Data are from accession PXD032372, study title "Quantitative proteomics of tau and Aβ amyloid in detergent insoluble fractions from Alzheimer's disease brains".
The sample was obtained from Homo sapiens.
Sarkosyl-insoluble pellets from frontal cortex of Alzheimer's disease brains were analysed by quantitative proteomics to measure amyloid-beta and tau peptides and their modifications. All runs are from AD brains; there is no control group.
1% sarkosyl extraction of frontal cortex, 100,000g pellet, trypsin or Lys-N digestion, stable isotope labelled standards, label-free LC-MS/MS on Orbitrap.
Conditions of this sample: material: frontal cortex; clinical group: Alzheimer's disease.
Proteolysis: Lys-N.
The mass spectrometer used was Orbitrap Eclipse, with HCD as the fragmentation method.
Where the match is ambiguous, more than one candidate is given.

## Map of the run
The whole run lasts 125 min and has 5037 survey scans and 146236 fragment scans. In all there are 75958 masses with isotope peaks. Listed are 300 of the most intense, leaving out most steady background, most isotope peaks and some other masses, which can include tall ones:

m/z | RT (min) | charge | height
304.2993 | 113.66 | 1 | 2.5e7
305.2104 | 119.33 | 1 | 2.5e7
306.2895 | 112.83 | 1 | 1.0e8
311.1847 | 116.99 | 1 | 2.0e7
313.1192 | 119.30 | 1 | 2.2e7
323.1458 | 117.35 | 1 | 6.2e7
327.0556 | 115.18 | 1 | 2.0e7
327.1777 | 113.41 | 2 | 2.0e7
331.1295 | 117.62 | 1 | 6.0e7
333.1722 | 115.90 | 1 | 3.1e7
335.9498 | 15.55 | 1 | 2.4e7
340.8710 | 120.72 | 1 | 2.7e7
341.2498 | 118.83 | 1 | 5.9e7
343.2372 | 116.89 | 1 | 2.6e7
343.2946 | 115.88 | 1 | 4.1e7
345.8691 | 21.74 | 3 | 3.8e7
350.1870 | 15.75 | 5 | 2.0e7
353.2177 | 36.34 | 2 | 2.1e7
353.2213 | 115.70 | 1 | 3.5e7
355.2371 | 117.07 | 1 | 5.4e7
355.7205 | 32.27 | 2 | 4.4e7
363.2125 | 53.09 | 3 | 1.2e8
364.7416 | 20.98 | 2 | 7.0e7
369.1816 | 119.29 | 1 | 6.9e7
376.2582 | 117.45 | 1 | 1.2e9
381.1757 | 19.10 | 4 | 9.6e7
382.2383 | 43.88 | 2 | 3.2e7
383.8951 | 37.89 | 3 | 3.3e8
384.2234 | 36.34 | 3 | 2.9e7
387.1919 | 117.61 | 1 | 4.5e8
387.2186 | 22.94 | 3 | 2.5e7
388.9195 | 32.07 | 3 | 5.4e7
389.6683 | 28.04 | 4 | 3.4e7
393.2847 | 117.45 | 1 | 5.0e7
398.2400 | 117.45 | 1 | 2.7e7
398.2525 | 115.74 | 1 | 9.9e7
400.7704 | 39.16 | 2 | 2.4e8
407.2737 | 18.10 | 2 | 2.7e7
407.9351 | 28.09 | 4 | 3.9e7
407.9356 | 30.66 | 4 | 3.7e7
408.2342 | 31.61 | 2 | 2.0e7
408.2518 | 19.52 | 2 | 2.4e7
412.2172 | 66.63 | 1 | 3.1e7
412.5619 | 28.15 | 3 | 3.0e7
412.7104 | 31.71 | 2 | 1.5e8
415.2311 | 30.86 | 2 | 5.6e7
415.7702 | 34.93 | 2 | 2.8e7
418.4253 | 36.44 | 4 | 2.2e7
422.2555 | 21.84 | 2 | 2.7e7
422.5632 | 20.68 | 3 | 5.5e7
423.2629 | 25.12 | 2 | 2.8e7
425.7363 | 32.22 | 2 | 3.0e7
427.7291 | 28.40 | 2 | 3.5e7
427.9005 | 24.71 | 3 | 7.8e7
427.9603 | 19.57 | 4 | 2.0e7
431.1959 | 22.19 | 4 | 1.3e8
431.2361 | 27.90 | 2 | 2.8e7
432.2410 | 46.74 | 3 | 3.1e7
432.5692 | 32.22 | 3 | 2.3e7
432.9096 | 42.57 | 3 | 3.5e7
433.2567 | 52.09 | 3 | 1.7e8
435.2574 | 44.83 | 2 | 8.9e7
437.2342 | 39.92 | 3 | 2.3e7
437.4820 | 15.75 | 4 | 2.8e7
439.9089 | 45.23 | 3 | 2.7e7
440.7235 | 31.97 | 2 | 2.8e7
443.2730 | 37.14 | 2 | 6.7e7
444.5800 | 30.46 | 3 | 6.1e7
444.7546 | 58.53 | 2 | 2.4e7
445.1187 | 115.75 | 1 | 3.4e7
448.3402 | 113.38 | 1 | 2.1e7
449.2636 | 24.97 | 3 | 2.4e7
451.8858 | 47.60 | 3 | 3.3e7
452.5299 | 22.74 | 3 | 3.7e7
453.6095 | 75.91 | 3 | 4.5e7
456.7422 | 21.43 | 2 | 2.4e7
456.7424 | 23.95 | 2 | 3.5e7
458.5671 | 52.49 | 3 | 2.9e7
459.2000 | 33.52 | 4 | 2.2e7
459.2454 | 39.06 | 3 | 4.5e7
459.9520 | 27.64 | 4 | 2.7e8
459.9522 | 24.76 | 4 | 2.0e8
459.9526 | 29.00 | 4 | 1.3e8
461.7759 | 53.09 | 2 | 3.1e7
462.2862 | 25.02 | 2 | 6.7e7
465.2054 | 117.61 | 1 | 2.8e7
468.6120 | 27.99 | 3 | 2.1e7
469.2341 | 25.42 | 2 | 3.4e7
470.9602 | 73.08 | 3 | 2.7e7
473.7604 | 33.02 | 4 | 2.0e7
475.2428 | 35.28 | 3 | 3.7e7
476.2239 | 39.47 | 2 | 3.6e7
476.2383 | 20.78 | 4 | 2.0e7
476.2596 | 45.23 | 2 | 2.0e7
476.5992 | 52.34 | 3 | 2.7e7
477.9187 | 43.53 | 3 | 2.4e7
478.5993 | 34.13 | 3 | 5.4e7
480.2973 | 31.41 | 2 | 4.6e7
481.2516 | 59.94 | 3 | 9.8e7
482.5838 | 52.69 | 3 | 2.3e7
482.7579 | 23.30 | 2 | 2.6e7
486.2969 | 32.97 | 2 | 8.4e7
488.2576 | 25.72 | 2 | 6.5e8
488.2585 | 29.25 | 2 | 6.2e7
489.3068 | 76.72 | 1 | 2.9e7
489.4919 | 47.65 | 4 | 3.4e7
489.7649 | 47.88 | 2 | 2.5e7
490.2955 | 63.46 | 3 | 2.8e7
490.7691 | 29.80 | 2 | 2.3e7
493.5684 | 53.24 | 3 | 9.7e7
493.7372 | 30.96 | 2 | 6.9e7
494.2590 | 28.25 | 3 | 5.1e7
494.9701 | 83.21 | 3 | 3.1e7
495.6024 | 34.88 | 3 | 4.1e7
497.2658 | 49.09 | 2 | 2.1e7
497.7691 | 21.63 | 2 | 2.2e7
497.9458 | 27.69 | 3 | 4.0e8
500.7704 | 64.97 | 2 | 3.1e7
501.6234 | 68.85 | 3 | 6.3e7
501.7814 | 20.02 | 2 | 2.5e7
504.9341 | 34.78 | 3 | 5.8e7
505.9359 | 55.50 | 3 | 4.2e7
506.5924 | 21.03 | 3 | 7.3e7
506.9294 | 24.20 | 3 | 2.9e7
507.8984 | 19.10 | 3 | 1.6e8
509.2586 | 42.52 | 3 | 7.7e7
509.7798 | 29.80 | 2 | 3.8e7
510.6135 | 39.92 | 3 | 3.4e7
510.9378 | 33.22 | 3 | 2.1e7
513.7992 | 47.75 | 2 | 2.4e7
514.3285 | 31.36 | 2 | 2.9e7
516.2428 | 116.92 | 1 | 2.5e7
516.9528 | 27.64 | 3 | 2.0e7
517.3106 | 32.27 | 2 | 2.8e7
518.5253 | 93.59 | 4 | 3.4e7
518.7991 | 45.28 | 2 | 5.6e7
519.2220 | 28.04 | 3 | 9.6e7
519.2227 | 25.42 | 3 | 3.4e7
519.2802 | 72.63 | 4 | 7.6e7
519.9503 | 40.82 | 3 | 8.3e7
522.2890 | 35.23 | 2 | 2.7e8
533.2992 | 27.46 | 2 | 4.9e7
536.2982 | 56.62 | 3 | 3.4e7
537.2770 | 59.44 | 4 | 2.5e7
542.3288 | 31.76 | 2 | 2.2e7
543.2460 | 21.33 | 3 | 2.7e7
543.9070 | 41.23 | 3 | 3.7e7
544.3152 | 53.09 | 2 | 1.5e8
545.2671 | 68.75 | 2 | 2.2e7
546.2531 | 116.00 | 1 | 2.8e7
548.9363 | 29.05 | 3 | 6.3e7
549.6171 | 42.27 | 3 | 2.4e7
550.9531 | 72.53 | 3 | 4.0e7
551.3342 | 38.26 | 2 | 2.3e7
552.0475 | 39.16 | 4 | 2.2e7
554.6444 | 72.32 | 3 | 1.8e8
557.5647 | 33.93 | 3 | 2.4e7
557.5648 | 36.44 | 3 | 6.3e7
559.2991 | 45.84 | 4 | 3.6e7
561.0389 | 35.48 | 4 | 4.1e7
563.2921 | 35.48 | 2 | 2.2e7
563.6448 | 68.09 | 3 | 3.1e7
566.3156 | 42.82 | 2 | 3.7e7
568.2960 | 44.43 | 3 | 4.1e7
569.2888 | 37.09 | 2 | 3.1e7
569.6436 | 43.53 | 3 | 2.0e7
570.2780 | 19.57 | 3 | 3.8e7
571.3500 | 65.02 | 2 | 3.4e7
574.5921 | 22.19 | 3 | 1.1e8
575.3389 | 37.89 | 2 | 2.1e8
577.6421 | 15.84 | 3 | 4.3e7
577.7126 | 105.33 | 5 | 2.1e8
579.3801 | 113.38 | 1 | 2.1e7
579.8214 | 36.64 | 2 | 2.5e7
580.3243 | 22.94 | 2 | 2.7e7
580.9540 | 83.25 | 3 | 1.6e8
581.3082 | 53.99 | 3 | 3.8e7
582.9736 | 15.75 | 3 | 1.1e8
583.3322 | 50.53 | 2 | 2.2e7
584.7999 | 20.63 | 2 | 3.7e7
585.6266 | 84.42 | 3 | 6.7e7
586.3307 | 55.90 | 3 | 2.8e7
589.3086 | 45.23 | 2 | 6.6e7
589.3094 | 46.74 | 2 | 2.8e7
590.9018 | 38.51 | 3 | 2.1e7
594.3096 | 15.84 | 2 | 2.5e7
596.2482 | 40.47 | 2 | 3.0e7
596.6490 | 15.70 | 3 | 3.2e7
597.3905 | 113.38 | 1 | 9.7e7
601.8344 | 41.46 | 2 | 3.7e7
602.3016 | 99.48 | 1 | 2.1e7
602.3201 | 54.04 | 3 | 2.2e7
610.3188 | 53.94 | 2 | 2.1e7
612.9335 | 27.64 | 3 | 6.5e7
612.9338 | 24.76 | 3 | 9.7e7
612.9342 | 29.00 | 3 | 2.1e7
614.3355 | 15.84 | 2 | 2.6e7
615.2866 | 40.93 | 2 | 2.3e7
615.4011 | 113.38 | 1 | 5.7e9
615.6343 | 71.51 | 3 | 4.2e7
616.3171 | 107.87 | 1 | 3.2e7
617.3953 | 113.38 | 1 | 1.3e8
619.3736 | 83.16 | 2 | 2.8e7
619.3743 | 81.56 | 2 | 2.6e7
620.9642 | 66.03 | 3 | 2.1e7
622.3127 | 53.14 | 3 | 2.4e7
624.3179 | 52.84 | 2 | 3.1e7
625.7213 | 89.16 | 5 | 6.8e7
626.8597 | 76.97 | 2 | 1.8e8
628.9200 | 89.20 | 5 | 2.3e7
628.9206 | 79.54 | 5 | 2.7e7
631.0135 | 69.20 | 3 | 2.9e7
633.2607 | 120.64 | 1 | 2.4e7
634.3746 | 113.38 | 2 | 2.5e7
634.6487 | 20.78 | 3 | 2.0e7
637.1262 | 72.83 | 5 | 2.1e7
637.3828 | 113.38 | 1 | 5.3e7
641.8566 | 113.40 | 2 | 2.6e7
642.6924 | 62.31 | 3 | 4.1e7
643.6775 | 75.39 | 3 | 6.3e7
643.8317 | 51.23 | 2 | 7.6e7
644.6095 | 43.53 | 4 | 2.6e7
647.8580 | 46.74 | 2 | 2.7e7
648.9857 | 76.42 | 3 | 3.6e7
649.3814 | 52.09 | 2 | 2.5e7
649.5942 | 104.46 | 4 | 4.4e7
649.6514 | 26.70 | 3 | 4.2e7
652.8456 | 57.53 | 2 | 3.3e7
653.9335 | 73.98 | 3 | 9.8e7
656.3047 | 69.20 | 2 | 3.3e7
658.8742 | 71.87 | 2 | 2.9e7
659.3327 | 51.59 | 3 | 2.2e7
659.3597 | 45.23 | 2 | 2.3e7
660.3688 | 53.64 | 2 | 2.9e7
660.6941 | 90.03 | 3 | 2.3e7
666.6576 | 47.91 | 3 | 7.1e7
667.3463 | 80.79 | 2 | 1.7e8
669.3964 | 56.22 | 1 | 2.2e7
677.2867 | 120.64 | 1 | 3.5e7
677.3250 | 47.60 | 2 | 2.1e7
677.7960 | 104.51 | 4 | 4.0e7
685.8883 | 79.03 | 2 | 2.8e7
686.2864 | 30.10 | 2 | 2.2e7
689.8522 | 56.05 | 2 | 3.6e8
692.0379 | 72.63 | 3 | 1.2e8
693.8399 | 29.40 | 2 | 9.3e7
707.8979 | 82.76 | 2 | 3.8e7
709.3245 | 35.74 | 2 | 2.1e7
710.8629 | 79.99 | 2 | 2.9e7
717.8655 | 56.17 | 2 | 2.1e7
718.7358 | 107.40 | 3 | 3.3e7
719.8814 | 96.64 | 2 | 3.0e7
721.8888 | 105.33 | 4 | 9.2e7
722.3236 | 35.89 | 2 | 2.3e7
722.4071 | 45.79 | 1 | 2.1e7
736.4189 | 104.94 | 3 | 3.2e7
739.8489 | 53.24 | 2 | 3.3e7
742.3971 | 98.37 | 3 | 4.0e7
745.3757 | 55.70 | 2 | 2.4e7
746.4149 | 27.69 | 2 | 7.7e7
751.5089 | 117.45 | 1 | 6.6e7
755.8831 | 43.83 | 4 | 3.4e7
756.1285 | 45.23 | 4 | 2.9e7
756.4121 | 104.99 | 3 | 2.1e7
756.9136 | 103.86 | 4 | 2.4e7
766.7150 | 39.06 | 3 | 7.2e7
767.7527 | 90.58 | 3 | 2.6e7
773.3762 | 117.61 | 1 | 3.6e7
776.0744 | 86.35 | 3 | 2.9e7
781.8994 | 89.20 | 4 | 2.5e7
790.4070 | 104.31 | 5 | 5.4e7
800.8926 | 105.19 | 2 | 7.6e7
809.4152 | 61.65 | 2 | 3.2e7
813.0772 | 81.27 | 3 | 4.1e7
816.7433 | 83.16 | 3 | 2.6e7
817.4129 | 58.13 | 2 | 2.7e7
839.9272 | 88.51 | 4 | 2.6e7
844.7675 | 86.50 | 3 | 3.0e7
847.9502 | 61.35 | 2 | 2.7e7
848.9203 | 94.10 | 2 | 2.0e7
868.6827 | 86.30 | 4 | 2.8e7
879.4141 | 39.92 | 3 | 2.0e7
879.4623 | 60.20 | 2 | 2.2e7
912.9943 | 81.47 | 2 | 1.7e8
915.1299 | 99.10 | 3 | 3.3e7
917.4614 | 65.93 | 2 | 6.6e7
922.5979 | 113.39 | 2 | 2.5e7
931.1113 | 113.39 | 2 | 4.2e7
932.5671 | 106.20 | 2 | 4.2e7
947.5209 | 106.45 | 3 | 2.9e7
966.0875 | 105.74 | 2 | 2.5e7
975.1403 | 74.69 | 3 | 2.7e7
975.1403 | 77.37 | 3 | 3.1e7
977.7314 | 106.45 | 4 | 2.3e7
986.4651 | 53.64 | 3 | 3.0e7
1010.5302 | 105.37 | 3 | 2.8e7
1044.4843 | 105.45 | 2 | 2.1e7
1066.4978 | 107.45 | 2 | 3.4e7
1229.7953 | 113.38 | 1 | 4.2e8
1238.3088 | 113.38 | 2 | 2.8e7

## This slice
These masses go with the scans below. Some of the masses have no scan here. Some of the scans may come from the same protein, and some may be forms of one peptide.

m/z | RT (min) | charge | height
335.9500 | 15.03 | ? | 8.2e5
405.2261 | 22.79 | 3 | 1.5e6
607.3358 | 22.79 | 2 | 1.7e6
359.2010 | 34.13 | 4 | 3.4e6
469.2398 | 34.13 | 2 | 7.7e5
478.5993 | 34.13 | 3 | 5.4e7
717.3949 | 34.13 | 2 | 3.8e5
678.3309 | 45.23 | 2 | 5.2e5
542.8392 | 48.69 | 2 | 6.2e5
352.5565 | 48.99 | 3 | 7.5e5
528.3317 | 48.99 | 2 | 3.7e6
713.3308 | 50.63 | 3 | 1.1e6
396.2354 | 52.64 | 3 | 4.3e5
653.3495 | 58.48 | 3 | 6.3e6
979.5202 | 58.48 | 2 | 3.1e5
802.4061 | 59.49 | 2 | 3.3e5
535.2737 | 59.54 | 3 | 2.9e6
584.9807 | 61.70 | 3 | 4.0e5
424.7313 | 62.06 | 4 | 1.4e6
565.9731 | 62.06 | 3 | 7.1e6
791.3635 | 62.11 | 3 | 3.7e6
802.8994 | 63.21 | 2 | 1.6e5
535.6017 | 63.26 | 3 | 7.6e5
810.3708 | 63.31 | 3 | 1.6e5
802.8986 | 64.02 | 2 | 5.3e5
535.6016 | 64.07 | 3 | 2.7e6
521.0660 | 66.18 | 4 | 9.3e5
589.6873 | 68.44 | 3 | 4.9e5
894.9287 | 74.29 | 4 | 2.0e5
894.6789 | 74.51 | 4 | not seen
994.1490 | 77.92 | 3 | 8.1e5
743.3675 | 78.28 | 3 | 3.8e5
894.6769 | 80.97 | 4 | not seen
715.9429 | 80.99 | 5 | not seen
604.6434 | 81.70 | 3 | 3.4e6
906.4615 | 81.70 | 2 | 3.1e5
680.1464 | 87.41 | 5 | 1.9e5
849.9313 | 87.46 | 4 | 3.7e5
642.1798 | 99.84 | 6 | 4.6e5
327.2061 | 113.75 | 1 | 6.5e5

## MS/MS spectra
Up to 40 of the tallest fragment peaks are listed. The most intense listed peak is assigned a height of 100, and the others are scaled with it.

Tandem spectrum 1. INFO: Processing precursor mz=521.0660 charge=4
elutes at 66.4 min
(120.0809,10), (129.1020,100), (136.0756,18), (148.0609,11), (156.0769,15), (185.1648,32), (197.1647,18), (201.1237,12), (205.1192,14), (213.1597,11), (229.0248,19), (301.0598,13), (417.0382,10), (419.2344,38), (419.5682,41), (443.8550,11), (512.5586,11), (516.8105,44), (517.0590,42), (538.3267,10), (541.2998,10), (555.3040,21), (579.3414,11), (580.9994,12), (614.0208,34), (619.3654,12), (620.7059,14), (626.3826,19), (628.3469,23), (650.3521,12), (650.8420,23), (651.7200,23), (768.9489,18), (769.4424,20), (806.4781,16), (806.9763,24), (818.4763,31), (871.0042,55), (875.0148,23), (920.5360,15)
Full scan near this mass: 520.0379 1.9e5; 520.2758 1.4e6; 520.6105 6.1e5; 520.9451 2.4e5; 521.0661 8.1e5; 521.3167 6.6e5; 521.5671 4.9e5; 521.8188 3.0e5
Peptide call: KLVEQLRIEAGIERIKVS, probability 90%
Peak annotations:
205.1192  y2
516.8105  precursor-NH3++++
517.0590  precursor-NH3++++ M+1
580.9994  y15+++
614.0208  y16+++
619.3654  b11++
626.3826  b16+++
651.7200  y17+++
806.4781  y14++
806.9763  y14++ M+1
818.4763  b14++
871.0042  y15++
875.0148  b15++
920.5360  y16++

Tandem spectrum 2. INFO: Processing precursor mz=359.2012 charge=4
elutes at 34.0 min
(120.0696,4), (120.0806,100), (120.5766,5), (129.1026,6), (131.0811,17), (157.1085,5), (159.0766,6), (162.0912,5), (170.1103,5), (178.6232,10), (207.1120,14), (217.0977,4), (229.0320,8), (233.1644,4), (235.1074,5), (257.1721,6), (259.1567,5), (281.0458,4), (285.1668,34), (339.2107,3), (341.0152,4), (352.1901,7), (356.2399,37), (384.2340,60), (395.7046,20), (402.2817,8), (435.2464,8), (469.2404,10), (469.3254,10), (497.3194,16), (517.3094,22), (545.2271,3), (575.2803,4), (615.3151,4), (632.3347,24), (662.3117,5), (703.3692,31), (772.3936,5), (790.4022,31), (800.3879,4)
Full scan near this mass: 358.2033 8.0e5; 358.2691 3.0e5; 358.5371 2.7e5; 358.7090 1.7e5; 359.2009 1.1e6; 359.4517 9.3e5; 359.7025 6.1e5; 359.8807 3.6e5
Peptide call: RQVLFSADDRVK, probability 99%
Peak annotations:
120.0806  imm. F
129.1026  y1-H2O
131.0811  int(SA-CO)
159.0766  int(SA)
207.1120  int(FS-CO)
217.0977  int(FS-H2O)
235.1074  int(FS)
257.1721  a2
259.1567  y4++
285.1668  b2
352.1901  y6++
356.2399  a3
384.2340  b3
395.7046  y7++
402.2817  y3
469.2404  y8++
469.3254  a4
497.3194  b4
517.3094  y4
615.3151  y5-NH3
632.3347  y5
703.3692  y6
772.3936  y7-H2O
790.4022  y7

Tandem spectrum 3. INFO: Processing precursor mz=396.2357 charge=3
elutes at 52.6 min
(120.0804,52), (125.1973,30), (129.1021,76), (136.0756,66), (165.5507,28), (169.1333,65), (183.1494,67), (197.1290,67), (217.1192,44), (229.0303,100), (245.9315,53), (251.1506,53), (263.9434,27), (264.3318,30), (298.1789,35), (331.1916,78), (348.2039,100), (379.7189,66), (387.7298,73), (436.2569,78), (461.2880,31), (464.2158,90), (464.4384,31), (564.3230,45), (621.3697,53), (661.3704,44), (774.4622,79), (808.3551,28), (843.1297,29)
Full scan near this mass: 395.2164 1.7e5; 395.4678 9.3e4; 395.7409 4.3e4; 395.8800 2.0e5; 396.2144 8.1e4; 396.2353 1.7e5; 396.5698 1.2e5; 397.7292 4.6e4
Peptide call: KQHGIPIPVTP, probability 99%
Peak annotations:
120.0804  b2-H2O++
217.1192  y2
298.1789  y3-H2O
331.1916  b6++
387.7298  b7++
436.2569  b8++
564.3230  b5
661.3704  b6
774.4622  b7

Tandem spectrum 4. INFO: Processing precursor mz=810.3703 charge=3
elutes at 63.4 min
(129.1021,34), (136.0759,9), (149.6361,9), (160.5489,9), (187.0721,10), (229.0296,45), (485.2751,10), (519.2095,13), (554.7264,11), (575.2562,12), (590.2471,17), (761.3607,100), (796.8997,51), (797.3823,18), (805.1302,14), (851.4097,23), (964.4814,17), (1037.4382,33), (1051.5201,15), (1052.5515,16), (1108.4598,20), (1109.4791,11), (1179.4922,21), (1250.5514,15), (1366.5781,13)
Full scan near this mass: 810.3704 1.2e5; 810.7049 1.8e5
Peptide call: GKYEGSGEDGGAAAQSLYIANHAY, probability 55%; KYEGSGED[Carbamidomethyl]GGAAAQSLYIANHAY, probability 10%; KYEGSGE[Carbamidomethyl]DGGAAAQSLYIANHAY, probability 10%; KYE[Carbamidomethyl]GSGEDGGAAAQSLYIANHAY, probability 10%
Peak annotations for the leading candidate:
136.0759  imm. Y
519.2095  b11++
554.7264  b12++
575.2562  y5
590.2471  b13++
851.4097  y7
964.4814  y8
1051.5201  y9
1108.4598  b12
1179.4922  b13
1250.5514  b14

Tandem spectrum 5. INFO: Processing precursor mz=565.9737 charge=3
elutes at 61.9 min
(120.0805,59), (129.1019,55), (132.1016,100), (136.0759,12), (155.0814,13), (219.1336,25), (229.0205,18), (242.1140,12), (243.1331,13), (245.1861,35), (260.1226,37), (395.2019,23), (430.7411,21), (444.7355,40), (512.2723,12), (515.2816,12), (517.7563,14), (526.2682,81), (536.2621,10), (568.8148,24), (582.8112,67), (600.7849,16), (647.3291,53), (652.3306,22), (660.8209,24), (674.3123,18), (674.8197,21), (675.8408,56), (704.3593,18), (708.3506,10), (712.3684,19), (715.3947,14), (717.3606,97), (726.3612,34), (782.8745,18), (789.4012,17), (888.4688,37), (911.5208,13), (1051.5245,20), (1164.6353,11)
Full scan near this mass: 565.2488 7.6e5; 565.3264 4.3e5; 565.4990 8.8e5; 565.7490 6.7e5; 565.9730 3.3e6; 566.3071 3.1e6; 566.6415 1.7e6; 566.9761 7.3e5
Peptide call: KALSDHHVYLEGTLL, probability 99%
Peak annotations:
132.1016  y1
136.0759  imm. Y
243.1331  int(LE)
245.1861  y2
395.2019  b7++
444.7355  b8++
515.2816  b5
517.7563  b9-NH3++
526.2682  b9++
582.8112  b10++
647.3291  b11++
652.3306  b6
675.8408  b12++
717.3606  b13-H2O++
726.3612  b13++
789.4012  b7
888.4688  b8
1051.5245  b9

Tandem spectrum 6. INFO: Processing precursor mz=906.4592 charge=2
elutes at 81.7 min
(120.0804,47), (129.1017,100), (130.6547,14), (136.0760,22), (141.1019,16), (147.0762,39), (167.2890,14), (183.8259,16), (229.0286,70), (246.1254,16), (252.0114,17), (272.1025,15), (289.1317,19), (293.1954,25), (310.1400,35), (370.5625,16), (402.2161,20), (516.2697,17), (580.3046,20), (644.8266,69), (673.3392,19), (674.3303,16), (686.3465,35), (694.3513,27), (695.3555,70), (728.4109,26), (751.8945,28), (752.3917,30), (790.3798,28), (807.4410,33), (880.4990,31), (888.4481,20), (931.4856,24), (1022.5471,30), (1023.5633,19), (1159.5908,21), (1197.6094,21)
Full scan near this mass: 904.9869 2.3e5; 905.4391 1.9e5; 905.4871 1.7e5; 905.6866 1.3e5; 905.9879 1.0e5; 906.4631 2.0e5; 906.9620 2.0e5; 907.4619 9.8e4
Peptide call: KC[Carbamidomethyl]IGGVIFFHETLYQ, probability 99%
Peak annotations:
120.0804  imm. F
136.0760  imm. Y
147.0762  y1
272.1025  b2-NH3
289.1317  b2
310.1400  y2
402.2161  b3
580.3046  b10++
644.8266  b11++
686.3465  b12-H2O++
695.3555  b12++
728.4109  b7
751.8945  b13++
752.3917  b13++ M+1
790.3798  y6
1022.5471  b9
1159.5908  b10
1197.6094  y9

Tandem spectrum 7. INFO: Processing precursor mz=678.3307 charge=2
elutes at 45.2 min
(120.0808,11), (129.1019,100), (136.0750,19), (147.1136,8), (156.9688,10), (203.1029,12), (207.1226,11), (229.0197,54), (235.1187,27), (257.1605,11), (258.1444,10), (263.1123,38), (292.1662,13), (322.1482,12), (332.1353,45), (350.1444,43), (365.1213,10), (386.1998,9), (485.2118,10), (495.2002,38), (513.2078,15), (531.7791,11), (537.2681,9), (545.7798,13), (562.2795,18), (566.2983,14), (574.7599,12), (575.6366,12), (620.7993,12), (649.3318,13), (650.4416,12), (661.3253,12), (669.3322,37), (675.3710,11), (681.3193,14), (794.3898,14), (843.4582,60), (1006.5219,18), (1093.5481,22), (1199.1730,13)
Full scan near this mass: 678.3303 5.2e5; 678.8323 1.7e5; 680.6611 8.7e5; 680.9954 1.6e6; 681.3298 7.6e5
Peptide call: [Formyl]-PHSYPALSAEQK, probability 90%
Peak annotations:
129.1019  y1-H2O
136.0750  imm. Y
147.1136  y1
235.1187  a2
257.1605  y2-H2O
258.1444  y2-NH3
263.1123  b2
322.1482  a3
332.1353  b3-H2O
350.1444  b3
386.1998  y3-H2O
485.2118  a4
495.2002  b4-H2O
513.2078  b4
562.2795  y5
669.3322  precursor-H2O++
675.3710  y6
794.3898  b7
843.4582  y8
1006.5219  y9
1093.5481  y10

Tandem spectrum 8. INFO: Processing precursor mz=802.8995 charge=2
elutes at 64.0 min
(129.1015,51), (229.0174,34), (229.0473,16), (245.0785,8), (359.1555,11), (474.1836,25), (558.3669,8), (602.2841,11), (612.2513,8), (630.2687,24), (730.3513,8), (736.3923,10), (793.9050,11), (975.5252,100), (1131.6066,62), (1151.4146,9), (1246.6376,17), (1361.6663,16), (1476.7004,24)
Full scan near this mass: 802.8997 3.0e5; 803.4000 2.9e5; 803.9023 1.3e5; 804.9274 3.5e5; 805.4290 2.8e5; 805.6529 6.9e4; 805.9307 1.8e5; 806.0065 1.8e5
Peptide call: KDDN[Deamidated]GVPFVRTIQD, probability 90%
Peak annotations:
245.0785  y2-NH3
359.1555  b3
474.1836  b4
612.2513  b6-H2O
630.2687  b6
730.3513  y13-NH3++
736.3923  b13++
793.9050  precursor-H2O++
975.5252  y8
1131.6066  y10
1246.6376  y11
1361.6663  y12
1476.7004  y13

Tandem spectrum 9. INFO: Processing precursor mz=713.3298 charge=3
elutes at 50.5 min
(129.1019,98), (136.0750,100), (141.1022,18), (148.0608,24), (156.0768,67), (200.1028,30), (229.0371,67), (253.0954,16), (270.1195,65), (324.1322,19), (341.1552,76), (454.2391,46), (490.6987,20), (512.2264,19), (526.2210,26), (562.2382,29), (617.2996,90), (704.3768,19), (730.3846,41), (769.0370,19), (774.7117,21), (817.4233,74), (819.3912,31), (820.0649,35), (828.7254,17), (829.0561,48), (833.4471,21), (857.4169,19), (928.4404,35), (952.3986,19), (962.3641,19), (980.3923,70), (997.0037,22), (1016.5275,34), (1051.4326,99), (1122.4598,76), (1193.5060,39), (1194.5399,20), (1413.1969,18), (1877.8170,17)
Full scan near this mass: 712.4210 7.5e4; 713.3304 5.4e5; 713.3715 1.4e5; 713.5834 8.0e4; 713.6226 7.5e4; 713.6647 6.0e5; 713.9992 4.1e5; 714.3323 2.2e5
Peptide call: KYEGSGEDGGAAAQSLYIANH, probability 99%
Peak annotations:
136.0750  imm. Y
156.0768  y1
200.1028  int(AQ)
253.0954  y2-NH3
270.1195  y2
324.1322  y3-NH3
341.1552  y3
454.2391  y4
490.6987  b10++
526.2210  b11++
617.2996  y5
730.3846  y6
817.4233  y7
928.4404  y8-NH3
952.3986  a10
980.3923  b10
1016.5275  y9
1051.4326  b11
1122.4598  b12
1193.5060  b13

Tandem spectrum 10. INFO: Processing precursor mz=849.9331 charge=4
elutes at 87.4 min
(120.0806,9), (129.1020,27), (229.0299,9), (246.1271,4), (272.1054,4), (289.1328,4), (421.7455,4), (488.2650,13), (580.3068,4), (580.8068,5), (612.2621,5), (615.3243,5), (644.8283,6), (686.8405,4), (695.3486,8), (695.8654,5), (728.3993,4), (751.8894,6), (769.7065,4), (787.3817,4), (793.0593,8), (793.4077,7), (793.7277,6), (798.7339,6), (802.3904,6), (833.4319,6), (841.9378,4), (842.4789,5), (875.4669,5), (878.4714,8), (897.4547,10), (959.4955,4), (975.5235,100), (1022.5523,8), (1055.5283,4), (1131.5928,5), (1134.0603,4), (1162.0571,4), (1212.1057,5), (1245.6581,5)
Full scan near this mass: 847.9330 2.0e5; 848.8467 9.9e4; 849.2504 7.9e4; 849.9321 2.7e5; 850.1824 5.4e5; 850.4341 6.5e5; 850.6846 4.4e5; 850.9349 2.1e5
Against scan 6, the neutral mass is about 1584.80 Da heavier. The peaks in common include scan 6's b2, b9, b10++, b11++, b12++ and b13++.
Peptide call: KC[Carbamidomethyl]IGGVIFFHETLYQKDDNGVPFVRTIQD, probability 99%
Peak annotations:
120.0806  imm. F
272.1054  b2-NH3
289.1328  b2
488.2650  y8++
580.3068  b10++
580.8068  b10++ M+1
615.3243  b6
644.8283  b11++
686.8405  b12-NH3++
695.3486  b12++
751.8894  b13++
793.4077  y14-H2O++
833.4319  b14++
875.4669  b8
878.4714  y7
897.4547  b15++
975.5235  y8
1022.5523  b9
1162.0571  b20++
1245.6581  y11

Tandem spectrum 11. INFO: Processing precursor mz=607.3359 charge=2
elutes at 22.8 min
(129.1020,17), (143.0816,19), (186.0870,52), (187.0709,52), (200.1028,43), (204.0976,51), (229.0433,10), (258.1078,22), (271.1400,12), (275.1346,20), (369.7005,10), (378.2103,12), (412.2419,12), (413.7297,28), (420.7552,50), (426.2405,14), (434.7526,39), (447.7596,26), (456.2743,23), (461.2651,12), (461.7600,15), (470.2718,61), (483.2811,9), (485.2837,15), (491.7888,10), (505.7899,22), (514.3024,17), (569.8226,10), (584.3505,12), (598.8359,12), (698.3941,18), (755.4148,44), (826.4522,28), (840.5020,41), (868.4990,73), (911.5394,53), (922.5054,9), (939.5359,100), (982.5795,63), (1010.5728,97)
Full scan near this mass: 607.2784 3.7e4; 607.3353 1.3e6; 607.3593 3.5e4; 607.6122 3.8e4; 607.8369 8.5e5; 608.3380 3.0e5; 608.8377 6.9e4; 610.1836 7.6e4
Peptide call: KRAEVNGLAAQG, probability 99%
Peak annotations:
143.0816  int(AA)
186.0870  y2-H2O
187.0709  y2-NH3
200.1028  int(AQ)
204.0976  y2
258.1078  y3-NH3
271.1400  int(VNG)
275.1346  y3
369.7005  b7-NH3++
378.2103  b7++
426.2405  b8-NH3++
434.7526  b8++
461.2651  b9-H2O++
461.7600  b9-NH3++
470.2718  b9++
485.2837  b4
505.7899  b10++
569.8226  b11++
584.3505  b5
698.3941  b6
755.4148  b7
840.5020  a8
868.4990  b8
911.5394  a9
922.5054  b9-NH3
939.5359  b9
982.5795  a10
1010.5728  b10

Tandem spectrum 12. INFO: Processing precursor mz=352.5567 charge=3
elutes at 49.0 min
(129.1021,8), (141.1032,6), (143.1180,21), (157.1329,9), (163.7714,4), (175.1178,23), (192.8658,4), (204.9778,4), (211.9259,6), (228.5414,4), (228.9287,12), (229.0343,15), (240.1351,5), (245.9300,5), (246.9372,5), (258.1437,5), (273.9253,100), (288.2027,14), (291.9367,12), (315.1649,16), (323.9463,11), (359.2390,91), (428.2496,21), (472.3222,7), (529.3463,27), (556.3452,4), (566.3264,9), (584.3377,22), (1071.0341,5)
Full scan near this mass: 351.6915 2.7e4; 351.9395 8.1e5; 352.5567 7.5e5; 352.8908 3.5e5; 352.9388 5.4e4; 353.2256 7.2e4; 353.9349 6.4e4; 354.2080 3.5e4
Peptide call: KELGVGIALR, probability 99%
Peak annotations:
175.1178  y1
240.1351  b2-H2O
258.1437  b2
288.2027  y2
359.2390  y3
428.2496  b4
472.3222  y4
529.3463  y5
556.3452  a6
566.3264  b6-H2O
584.3377  b6

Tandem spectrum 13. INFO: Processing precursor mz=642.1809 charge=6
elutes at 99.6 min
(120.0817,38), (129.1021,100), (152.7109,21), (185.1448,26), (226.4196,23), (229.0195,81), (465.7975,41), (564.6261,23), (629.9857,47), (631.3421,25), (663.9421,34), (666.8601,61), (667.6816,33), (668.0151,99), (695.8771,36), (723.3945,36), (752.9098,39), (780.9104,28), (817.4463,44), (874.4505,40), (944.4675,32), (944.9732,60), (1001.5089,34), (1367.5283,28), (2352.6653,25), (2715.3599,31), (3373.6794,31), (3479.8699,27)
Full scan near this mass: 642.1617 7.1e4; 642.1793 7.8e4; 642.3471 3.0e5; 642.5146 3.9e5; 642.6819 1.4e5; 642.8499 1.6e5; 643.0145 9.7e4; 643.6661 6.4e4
Peptide call: no peptide assigned

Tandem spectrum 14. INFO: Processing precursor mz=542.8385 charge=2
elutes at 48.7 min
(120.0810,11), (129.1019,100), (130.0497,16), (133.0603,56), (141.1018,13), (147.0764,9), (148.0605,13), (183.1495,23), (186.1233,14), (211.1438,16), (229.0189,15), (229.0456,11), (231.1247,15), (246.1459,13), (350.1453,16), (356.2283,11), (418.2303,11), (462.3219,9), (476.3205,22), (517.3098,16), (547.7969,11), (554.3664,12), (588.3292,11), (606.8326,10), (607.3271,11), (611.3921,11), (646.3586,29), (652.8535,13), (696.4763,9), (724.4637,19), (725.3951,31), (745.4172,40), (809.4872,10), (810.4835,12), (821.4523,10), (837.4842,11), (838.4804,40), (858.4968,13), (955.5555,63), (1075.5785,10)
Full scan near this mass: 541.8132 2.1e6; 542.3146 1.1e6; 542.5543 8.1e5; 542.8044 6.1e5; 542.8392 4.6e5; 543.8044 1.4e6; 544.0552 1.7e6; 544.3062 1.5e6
Peptide call: KGIVVGIK[Carbamidomethyl]VD, probability 10%; K[Carbamidomethyl]GIVVGIKVD, probability 10%
Positional isomers that this scan does not fully resolve.
Peak annotations for the leading candidate:
186.1233  b2
418.2303  y3
476.3205  b9++
554.3664  b6
588.3292  y5

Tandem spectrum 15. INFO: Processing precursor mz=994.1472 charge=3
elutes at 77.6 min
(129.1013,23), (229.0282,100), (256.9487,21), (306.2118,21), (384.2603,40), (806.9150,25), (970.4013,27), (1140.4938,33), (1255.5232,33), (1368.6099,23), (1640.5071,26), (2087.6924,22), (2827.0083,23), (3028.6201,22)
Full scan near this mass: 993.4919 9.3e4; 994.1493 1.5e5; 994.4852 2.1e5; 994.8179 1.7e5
Peptide call: KGVVPLAGTDGETTTQGLDGLSE[Carbamidomethyl]RC[Carbamidomethyl]AQY, probability 35%
Peak annotations:
384.2603  b4
806.9150  b17++
970.4013  y7
1140.4938  y9
1255.5232  y10
1368.6099  y11

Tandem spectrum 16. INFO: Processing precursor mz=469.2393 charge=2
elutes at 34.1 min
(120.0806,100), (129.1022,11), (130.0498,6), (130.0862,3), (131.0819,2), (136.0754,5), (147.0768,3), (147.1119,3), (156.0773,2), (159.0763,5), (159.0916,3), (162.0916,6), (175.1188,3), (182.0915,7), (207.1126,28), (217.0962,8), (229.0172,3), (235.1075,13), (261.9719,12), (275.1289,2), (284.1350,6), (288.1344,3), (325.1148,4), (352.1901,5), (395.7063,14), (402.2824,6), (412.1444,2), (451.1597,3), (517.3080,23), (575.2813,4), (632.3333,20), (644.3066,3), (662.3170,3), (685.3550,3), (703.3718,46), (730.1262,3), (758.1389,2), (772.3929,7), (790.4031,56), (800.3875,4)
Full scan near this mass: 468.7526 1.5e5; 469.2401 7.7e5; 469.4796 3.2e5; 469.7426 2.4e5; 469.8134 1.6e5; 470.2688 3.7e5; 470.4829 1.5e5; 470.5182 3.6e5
Relative to scan 2, the neutral mass is about 496.31 Da lighter. The two peak together, so the shorter may have broken off the longer in the ion source. Recurring here: that scan's y3, y4, y5, y6, y6++, y7 and y7++.
Peptide call: FSADDRVK, probability 99%
Peak annotations:
120.0806  imm. F
129.1022  y1-H2O
130.0862  y1-NH3
131.0819  int(SA-CO)
147.1119  y1
159.0763  int(SA)
207.1126  a2
217.0962  b2-H2O
235.1075  b2
288.1344  b3-H2O
352.1901  y6++
395.7063  y7++
402.2824  y3
517.3080  y4
632.3333  y5
685.3550  y6-H2O
703.3718  y6
772.3929  y7-H2O
790.4031  y7

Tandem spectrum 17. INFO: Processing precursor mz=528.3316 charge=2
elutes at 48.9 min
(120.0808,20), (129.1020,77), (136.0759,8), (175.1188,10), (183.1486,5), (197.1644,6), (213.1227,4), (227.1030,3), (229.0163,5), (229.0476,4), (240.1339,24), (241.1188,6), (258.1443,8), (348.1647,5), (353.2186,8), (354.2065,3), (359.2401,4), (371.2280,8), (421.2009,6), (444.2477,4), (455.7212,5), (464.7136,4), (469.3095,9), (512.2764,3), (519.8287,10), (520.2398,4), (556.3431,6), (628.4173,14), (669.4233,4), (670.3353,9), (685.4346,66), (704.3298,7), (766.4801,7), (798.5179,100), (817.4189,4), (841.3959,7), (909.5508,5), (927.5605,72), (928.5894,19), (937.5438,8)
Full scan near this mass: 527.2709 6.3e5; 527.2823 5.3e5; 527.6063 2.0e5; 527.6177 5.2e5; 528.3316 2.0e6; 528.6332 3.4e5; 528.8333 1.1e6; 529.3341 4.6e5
Same neutral mass as scan 12, in a different charge state and at about the same time. Recurring here: that scan's b2, y1 and y3.
Peptide call: KELGVGIALR, probability 99%
Peak annotations:
175.1188  y1
240.1339  b2-H2O
241.1188  b2-NH3
258.1443  b2
353.2186  b3-H2O
359.2401  y3
371.2280  b3
628.4173  y6
685.4346  y7
798.5179  y8
909.5508  y9-H2O
927.5605  y9
Further peaks fit a co-eluting peptide: KESVPEFPLSPPKK (3+, m/z 528.30): b4 444.2477, y4 469.3095, y5 556.3431, b6 670.3353, y7 766.4801

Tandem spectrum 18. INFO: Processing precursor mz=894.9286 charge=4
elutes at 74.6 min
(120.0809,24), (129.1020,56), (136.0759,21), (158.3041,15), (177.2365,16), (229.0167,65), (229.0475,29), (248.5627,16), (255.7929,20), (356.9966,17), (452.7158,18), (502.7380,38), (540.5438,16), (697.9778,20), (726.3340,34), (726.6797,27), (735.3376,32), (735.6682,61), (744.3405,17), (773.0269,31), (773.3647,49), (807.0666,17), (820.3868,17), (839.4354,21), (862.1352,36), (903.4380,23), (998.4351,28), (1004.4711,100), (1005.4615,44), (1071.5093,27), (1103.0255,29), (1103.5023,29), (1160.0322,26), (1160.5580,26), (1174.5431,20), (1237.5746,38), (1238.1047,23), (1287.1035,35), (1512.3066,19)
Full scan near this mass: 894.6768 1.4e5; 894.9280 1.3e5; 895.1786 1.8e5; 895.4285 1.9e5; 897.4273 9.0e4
Peptide call: KAASDLM[Oxidation]SYC[Carbamidomethyl]EQHARNDPLLVGVPASENPFKD selected as M+1, probability 30%; KAASDLM[Oxidation]SYC[Carbamidomethyl]EQHARN[Deamidated]DPLLVGVPASENPFKD, probability 20%; KAASDLM[Oxidation]SYC[Carbamidomethyl]EQ[Deamidated]HARNDPLLVGVPASENPFKD, probability 5%
Peak annotations for the leading candidate:
120.0809  imm. F
136.0759  imm. Y
502.7380  y9++
735.3376  b19+++
735.6682  b19+++ M+1
773.0269  b20+++
773.3647  b20+++ M+1
820.3868  b8
1004.4711  y9
1160.5580  y11

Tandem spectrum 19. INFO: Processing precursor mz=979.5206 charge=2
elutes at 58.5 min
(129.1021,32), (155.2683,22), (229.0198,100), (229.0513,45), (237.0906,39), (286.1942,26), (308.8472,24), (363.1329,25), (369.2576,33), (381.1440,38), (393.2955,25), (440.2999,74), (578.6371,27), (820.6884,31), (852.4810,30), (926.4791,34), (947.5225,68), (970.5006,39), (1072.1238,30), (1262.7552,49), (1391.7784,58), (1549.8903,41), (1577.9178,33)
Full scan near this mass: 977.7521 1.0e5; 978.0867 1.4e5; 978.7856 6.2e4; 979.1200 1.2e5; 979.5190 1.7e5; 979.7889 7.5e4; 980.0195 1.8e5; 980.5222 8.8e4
Peptide call: RIVAPGKGILAADESVGSM[Oxidation]A, probability 90%
Peak annotations:
237.0906  y2
363.1329  y4-H2O
369.2576  b3
381.1440  y4
440.2999  b4
852.4810  b18-H2O++
926.4791  b19-NH3++
947.5225  precursor-CH4SO++
970.5006  precursor-H2O++
1262.7552  b13
1391.7784  b14
1577.9178  b16

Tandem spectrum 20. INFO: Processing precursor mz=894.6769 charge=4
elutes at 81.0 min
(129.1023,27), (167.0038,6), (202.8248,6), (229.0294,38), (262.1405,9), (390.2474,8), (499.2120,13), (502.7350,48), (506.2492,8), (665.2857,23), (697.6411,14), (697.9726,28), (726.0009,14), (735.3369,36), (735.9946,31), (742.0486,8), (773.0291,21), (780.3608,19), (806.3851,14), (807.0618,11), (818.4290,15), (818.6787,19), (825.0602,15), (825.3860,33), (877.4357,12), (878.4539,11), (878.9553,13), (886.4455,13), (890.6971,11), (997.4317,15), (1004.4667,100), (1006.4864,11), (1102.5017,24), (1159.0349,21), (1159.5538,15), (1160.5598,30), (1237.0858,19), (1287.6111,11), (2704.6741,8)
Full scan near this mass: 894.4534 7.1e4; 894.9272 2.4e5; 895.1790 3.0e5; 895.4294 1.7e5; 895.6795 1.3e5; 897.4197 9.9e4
Peptide call: KAASDLM[Oxidation]SYC[Carbamidomethyl]EQHARNDPLLVGVPASENPFKD, probability 90%
Peak annotations:
262.1405  y2
499.2120  int(PASEN)
502.7350  y9++
665.2857  b17+++
697.6411  b18+++
697.9726  b18+++ M+1
735.3369  b19+++
773.0291  b20+++
825.0602  b22+++
997.4317  b17++
1004.4667  y9
1102.5017  b19++
1159.0349  b20++
1160.5598  y11
1237.0858  b22++

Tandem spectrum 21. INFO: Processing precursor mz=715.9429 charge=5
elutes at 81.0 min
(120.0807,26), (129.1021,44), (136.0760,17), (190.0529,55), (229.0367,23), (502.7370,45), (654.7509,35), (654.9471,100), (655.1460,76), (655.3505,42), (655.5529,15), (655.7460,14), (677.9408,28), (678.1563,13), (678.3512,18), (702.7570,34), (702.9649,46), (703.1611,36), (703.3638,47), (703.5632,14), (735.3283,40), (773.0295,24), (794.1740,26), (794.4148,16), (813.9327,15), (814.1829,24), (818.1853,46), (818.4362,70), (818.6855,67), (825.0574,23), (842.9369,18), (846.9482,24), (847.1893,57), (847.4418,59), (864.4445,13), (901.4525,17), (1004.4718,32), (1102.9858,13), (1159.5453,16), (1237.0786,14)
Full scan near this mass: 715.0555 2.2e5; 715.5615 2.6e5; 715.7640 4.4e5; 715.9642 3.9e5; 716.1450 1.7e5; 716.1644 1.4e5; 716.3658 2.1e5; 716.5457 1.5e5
The same neutral mass as scan 20, at another charge and at about the same time. The peaks in common include scan 20's b19+++, b20+++, b22++, b22+++, y9 and y9++.
Peptide call: KAASDLM[Oxidation]SYC[Carbamidomethyl]EQHARNDPLLVGVPASENPFKD, probability 60%
Peak annotations:
120.0807  imm. F
136.0760  imm. Y
502.7370  y9++
678.3512  y13-NH3++
735.3283  b19+++
773.0295  b20+++
825.0574  b22+++
1004.4718  y9
1237.0786  b22++

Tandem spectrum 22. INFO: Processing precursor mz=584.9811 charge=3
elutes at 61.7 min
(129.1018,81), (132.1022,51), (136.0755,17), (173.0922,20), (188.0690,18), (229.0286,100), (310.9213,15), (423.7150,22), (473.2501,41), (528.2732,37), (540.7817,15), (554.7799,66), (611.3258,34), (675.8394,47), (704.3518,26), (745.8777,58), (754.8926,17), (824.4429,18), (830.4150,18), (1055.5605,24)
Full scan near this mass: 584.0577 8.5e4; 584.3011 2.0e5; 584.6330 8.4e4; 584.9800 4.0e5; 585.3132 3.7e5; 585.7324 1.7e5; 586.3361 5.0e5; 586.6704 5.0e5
Peptide call: KALSDHH[Carbamidomethyl]VYLEGTLL, probability 30%; KALSDH[Carbamidomethyl]HVYLEGTLL, probability 30%; KALSD[Carbamidomethyl]HHVYLEGTLL, probability 15%
Positional isomers that this scan does not fully resolve.
Peak annotations for the leading candidate:
132.1022  y1
136.0755  imm. Y
423.7150  b7++
473.2501  b8++
554.7799  b9++
611.3258  b10++
675.8394  b11++
704.3518  b12++
745.8777  b13-H2O++
754.8926  b13++

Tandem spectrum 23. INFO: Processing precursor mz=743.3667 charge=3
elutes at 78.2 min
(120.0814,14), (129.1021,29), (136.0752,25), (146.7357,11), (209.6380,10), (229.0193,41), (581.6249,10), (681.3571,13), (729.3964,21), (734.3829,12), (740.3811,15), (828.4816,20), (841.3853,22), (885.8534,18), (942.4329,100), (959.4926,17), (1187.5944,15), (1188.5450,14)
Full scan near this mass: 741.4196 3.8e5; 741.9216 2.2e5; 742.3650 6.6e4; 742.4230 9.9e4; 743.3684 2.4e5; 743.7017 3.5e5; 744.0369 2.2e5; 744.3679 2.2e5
Peptide call: KLVVEC[Carbamidomethyl]VMNNVTC[Carbamidomethyl]TRIYE, probability 90%
Peak annotations:
136.0752  imm. Y
681.3571  y5
729.3964  b6
841.3853  y6
942.4329  y7
1187.5944  b10

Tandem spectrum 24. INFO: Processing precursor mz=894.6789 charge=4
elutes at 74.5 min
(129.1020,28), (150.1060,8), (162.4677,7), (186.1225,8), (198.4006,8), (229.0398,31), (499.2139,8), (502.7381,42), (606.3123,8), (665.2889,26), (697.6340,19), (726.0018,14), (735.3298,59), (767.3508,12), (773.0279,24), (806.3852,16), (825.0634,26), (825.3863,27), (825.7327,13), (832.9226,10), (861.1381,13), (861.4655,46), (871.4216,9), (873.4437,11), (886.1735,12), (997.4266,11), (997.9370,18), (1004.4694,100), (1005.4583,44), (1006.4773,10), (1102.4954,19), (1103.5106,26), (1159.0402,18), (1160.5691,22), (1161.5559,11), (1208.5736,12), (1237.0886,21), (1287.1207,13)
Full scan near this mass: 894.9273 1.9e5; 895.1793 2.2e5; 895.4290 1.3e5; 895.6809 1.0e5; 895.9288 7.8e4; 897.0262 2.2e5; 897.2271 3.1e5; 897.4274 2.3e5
Same precursor as scan 20, but 6 min earlier. Shared peaks include that scan's b19+++, b20++, b20+++, b22++, b22+++, y9, y9++ and y11.
Peptide call: KAASDLM[Oxidation]SYC[Carbamidomethyl]EQHARNDPLLVGVPASENPFKD, probability 60%
Peak annotations:
499.2139  int(PASEN)
502.7381  y9++
665.2889  b17+++
697.6340  b18+++
735.3298  b19+++
773.0279  b20+++
825.0634  b22+++
997.4266  b17++
997.9370  b17++ M+1
1004.4694  y9
1102.4954  b19++
1159.0402  b20++
1160.5691  y11
1208.5736  b21++
1237.0886  b22++

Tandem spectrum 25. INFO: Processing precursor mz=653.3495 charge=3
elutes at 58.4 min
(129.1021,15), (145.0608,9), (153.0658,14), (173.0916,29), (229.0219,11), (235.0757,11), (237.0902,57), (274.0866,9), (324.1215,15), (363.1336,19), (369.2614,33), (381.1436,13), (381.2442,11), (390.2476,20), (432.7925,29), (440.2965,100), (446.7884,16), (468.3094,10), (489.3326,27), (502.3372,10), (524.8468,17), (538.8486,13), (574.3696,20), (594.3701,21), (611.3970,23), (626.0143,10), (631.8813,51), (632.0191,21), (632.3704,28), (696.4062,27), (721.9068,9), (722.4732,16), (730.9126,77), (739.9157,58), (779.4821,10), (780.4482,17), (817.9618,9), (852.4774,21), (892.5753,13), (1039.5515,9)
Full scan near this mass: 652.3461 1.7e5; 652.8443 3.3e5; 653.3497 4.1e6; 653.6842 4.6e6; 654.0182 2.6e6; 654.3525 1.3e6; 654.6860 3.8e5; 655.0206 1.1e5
The same neutral mass as scan 19, at another charge and at about the same time. Recurring here: that scan's b3, b4, y2 and y4.
Peptide call: RIVAPGKGILAADESVGSM[Oxidation]A, probability 99%
Peak annotations:
145.0608  int(GS)
173.0916  y2-CH4SO
235.0757  int(SM[Oxidation])
237.0902  y2
324.1215  y3
363.1336  y4-H2O
369.2614  b3
381.1436  y4
381.2442  b8-H2O++
390.2476  b8++
440.2965  b4
446.7884  b9++
538.8486  b11++
574.3696  b12++
594.3701  b6
631.8813  b13++
632.0191  precursor-CH4SO+++
696.4062  b14++
722.4732  b7
730.9126  b15-H2O++
739.9157  b15++
779.4821  b8
780.4482  b16-H2O++
817.9618  b17++
852.4774  b18-H2O++
892.5753  b9

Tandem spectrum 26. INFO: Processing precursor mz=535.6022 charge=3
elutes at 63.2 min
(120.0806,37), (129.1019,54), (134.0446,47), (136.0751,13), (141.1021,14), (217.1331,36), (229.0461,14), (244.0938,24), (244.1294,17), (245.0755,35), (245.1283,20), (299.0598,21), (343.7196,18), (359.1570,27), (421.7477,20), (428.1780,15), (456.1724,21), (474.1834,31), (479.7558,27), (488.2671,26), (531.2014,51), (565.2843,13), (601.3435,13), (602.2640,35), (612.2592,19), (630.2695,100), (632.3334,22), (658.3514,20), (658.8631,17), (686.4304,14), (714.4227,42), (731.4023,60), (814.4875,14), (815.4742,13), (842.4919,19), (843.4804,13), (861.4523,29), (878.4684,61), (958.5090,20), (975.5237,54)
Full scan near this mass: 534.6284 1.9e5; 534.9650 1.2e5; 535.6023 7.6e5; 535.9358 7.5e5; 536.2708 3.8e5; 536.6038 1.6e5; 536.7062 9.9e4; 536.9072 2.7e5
The same neutral mass as scan 8, at another charge. Recurring here: scan 8's b3, b4, b6 and y8.
Peptide call: KDDN[Deamidated]GVPFVRTIQD, probability 98%
Peak annotations:
120.0806  imm. F
134.0446  y1
217.1331  int(PF-CO)
244.0938  y2-H2O
244.1294  b2
245.0755  y2-NH3
245.1283  int(PF)
359.1570  b3
456.1724  b4-H2O
474.1834  b4
479.7558  y8-NH3++
488.2671  y8++
531.2014  b5
565.2843  b10++
601.3435  int(PFVRT)
612.2592  b6-H2O
630.2695  b6
632.3334  y5
731.4023  y6
861.4523  y7-NH3
878.4684  y7
958.5090  y8-NH3
975.5237  y8

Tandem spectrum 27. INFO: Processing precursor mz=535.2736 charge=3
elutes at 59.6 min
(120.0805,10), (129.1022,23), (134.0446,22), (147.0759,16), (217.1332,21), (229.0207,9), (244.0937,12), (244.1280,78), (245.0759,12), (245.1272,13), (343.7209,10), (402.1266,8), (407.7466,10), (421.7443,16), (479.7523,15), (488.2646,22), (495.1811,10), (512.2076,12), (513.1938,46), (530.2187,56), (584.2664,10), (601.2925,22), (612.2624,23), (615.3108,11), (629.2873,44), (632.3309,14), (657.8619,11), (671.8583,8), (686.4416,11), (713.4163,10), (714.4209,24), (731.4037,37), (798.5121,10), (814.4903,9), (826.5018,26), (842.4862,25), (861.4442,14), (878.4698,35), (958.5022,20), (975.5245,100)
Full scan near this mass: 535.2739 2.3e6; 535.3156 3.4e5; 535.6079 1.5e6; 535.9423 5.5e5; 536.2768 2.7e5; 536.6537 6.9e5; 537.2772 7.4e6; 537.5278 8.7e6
Relative to scan 26, this peptide measures about 0.99 Da lighter. Shared peaks include that scan's b2, y1, y5, y6, y7, y8 and y8++. Shifted by that mass: that scan's b5 to 530.2187, b6 to 629.2873.
Peptide call: KDDNGVPFVRTIQD, probability 99%
Peak annotations:
120.0805  imm. F
134.0446  y1
217.1332  int(PF-CO)
244.0937  y2-H2O
244.1280  b2
245.0759  y2-NH3
245.1272  int(PF)
402.1266  int(DDNG)
479.7523  y8-NH3++
488.2646  y8++
512.2076  b5-H2O
513.1938  b5-NH3
530.2187  b5
601.2925  a6
612.2624  b6-NH3
615.3108  b11++
629.2873  b6
632.3309  y5
671.8583  b12++
731.4037  y6
861.4442  y7-NH3
878.4698  y7
958.5022  y8-NH3
975.5245  y8

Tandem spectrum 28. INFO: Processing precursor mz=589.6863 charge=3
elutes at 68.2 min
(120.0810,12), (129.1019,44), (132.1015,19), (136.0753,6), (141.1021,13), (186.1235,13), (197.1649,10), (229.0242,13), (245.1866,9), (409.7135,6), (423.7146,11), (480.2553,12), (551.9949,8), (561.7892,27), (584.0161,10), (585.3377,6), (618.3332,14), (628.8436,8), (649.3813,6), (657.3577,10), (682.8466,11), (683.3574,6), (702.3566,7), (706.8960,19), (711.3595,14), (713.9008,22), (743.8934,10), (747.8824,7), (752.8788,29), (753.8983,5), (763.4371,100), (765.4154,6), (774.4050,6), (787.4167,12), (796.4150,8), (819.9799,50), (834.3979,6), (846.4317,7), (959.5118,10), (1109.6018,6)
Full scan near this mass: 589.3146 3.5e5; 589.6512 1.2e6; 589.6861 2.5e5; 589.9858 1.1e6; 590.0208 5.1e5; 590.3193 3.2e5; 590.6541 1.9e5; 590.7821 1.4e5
Relative to scan 1, this peptide measures about 314.20 Da lighter. Shifted by that mass, divided by the ion's charge: scan 1's y14++ to 649.3813 (y11++ here), y15++ to 713.9008 (y12++ here), y16++ to 763.4371 (y13++ here).
Peptide call: KLVEQLRIEAGIERI, probability 90%
Peak annotations:
132.1015  y1
584.0161  precursor-NH3+++
649.3813  y11++
713.9008  y12++
763.4371  y13++
819.9799  y14++

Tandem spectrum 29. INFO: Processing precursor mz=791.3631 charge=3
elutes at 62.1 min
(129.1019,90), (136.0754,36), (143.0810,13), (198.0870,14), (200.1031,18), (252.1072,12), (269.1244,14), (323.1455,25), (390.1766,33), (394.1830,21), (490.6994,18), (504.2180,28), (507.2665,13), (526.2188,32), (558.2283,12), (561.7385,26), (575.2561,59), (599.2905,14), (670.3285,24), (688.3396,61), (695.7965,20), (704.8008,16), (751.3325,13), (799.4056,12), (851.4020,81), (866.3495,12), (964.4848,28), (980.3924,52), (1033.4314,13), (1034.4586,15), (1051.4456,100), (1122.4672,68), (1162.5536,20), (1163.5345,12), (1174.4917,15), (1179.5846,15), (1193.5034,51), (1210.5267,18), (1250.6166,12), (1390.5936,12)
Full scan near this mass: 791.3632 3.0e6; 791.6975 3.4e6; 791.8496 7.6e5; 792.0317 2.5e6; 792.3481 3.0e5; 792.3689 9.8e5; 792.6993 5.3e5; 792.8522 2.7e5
Compared with scan 9, the neutral mass is about 234.10 Da heavier. Recurring here: scan 9's b10, b10++, b11++, b12 and b13. Shifted by that mass: scan 9's y1 to 390.1766 (y3 here), y2 to 504.2180 (y4 here), y3 to 575.2561 (y5 here), y4 to 688.3396 (y6 here), y5 to 851.4020 (y7 here).
Peptide call: KYEGSGEDGGAAAQSLYIANHAY, probability 99%
Peak annotations:
136.0754  imm. Y
143.0810  int(AA)
200.1031  int(AQ)
252.1072  int(NH)
323.1455  int(ANH)
390.1766  y3
394.1830  int(ANHA)
490.6994  b10++
504.2180  y4
526.2188  b11++
558.2283  y5-NH3
561.7385  b12++
575.2561  y5
688.3396  y6
695.7965  b15-H2O++
704.8008  b15++
851.4020  y7
866.3495  b8
964.4848  y8
980.3924  b10
1122.4672  b12
1162.5536  y10-NH3
1179.5846  y10
1193.5034  b13
1250.6166  y11
1390.5936  b15-H2O

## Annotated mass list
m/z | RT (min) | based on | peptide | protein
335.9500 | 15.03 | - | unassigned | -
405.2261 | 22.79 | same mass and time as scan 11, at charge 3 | KRAEVNGLAAQG | ALDOC
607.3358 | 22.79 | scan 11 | KRAEVNGLAAQG | ALDOC
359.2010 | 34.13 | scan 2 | RQVLFSADDRVK | ALDOC
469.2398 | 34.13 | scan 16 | FSADDRVK | ALDOC
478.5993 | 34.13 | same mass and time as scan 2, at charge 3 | RQVLFSADDRVK | ALDOC
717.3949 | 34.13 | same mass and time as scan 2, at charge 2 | RQVLFSADDRVK | ALDOC
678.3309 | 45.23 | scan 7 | [Formyl]-PHSYPALSAEQK | ALDOC
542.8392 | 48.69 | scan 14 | KGIVVGIK[Carbamidomethyl]VD (only a guess) | ALDOC, if the peptide is right
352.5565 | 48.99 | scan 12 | KELGVGIALR | FABP5
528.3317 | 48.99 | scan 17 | KELGVGIALR | FABP5
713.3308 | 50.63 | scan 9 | KYEGSGEDGGAAAQSLYIANH | ALDOC
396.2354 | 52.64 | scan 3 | KQHGIPIPVTP | ASS1
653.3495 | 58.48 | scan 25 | RIVAPGKGILAADESVGSM[Oxidation]A | ALDOC
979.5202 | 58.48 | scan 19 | RIVAPGKGILAADESVGSM[Oxidation]A | ALDOC
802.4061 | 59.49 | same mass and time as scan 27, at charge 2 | KDDNGVPFVRTIQD | ALDOC
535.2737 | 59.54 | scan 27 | KDDNGVPFVRTIQD | ALDOC
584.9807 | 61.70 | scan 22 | KALSDHH[Carbamidomethyl]VYLEGTLL (only a guess) | ALDOC, if the peptide is right
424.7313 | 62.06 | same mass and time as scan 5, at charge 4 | KALSDHHVYLEGTLL | ALDOC
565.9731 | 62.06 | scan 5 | KALSDHHVYLEGTLL | ALDOC
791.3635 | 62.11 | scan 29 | KYEGSGEDGGAAAQSLYIANHAY | ALDOC
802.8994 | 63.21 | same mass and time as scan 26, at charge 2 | KDDN[Deamidated]GVPFVRTIQD | ALDOC
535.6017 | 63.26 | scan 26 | KDDN[Deamidated]GVPFVRTIQD | ALDOC
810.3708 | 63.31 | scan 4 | GKYEGSGEDGGAAAQSLYIANHAY (uncertain) | -
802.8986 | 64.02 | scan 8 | KDDN[Deamidated]GVPFVRTIQD | ALDOC
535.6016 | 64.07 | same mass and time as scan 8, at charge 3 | KDDN[Deamidated]GVPFVRTIQD | ALDOC
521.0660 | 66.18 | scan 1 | KLVEQLRIEAGIERIKVS | GNG7
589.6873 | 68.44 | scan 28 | KLVEQLRIEAGIERI | GNG7
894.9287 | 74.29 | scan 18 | KAASDLM[Oxidation]SYC[Carbamidomethyl]EQHARNDPLLVGVPASENPFKD selected as M+1 (only a guess) | GNG7, if the peptide is right
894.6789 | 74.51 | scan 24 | KAASDLM[Oxidation]SYC[Carbamidomethyl]EQHARNDPLLVGVPASENPFKD (uncertain) | GNG7, if the peptide is right
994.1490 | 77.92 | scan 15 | KGVVPLAGTDGETTTQGLDGLSE[Carbamidomethyl]RC[Carbamidomethyl]AQY (only a guess) | ALDOC, if the peptide is right
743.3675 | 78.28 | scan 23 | KLVVEC[Carbamidomethyl]VMNNVTC[Carbamidomethyl]TRIYE | FABP5
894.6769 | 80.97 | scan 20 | KAASDLM[Oxidation]SYC[Carbamidomethyl]EQHARNDPLLVGVPASENPFKD | GNG7
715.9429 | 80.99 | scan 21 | KAASDLM[Oxidation]SYC[Carbamidomethyl]EQHARNDPLLVGVPASENPFKD (uncertain) | GNG7, if the peptide is right
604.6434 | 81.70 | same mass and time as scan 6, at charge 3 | KC[Carbamidomethyl]IGGVIFFHETLYQ | ALDOC
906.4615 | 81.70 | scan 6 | KC[Carbamidomethyl]IGGVIFFHETLYQ | ALDOC
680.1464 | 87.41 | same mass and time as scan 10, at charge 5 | KC[Carbamidomethyl]IGGVIFFHETLYQKDDNGVPFVRTIQD | ALDOC
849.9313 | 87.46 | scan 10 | KC[Carbamidomethyl]IGGVIFFHETLYQKDDNGVPFVRTIQD | ALDOC
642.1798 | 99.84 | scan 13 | unassigned | -
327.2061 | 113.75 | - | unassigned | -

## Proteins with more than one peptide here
- Scans 1, 20 and 28: 3 peptides of Guanine nucleotide-binding protein G(I)/G(S)/G(O) subunit gamma-7 (GNG7, O60262). These scans cover residues 12-61 of its 68 residues. Scans 18, 21 and 24 may belong here too.
- Scans 2, 5, 6, 7, 8, 9, 10, 11, 16, 19, 25, 26, 27 and 29: 11 peptides of Fructose-bisphosphate aldolase C (ALDOC, P09972). These scans cover residues 2-13, 22-41, 60-100, 215-229 and 330-364 of its 364 residues. Scans 14, 15 and 22 may belong here too.
- Scans 12, 17 and 23: 2 peptides of Fatty acid-binding protein 5 (FABP5, Q01469). These scans cover residues 24-33 and 115-132 of its 135 residues.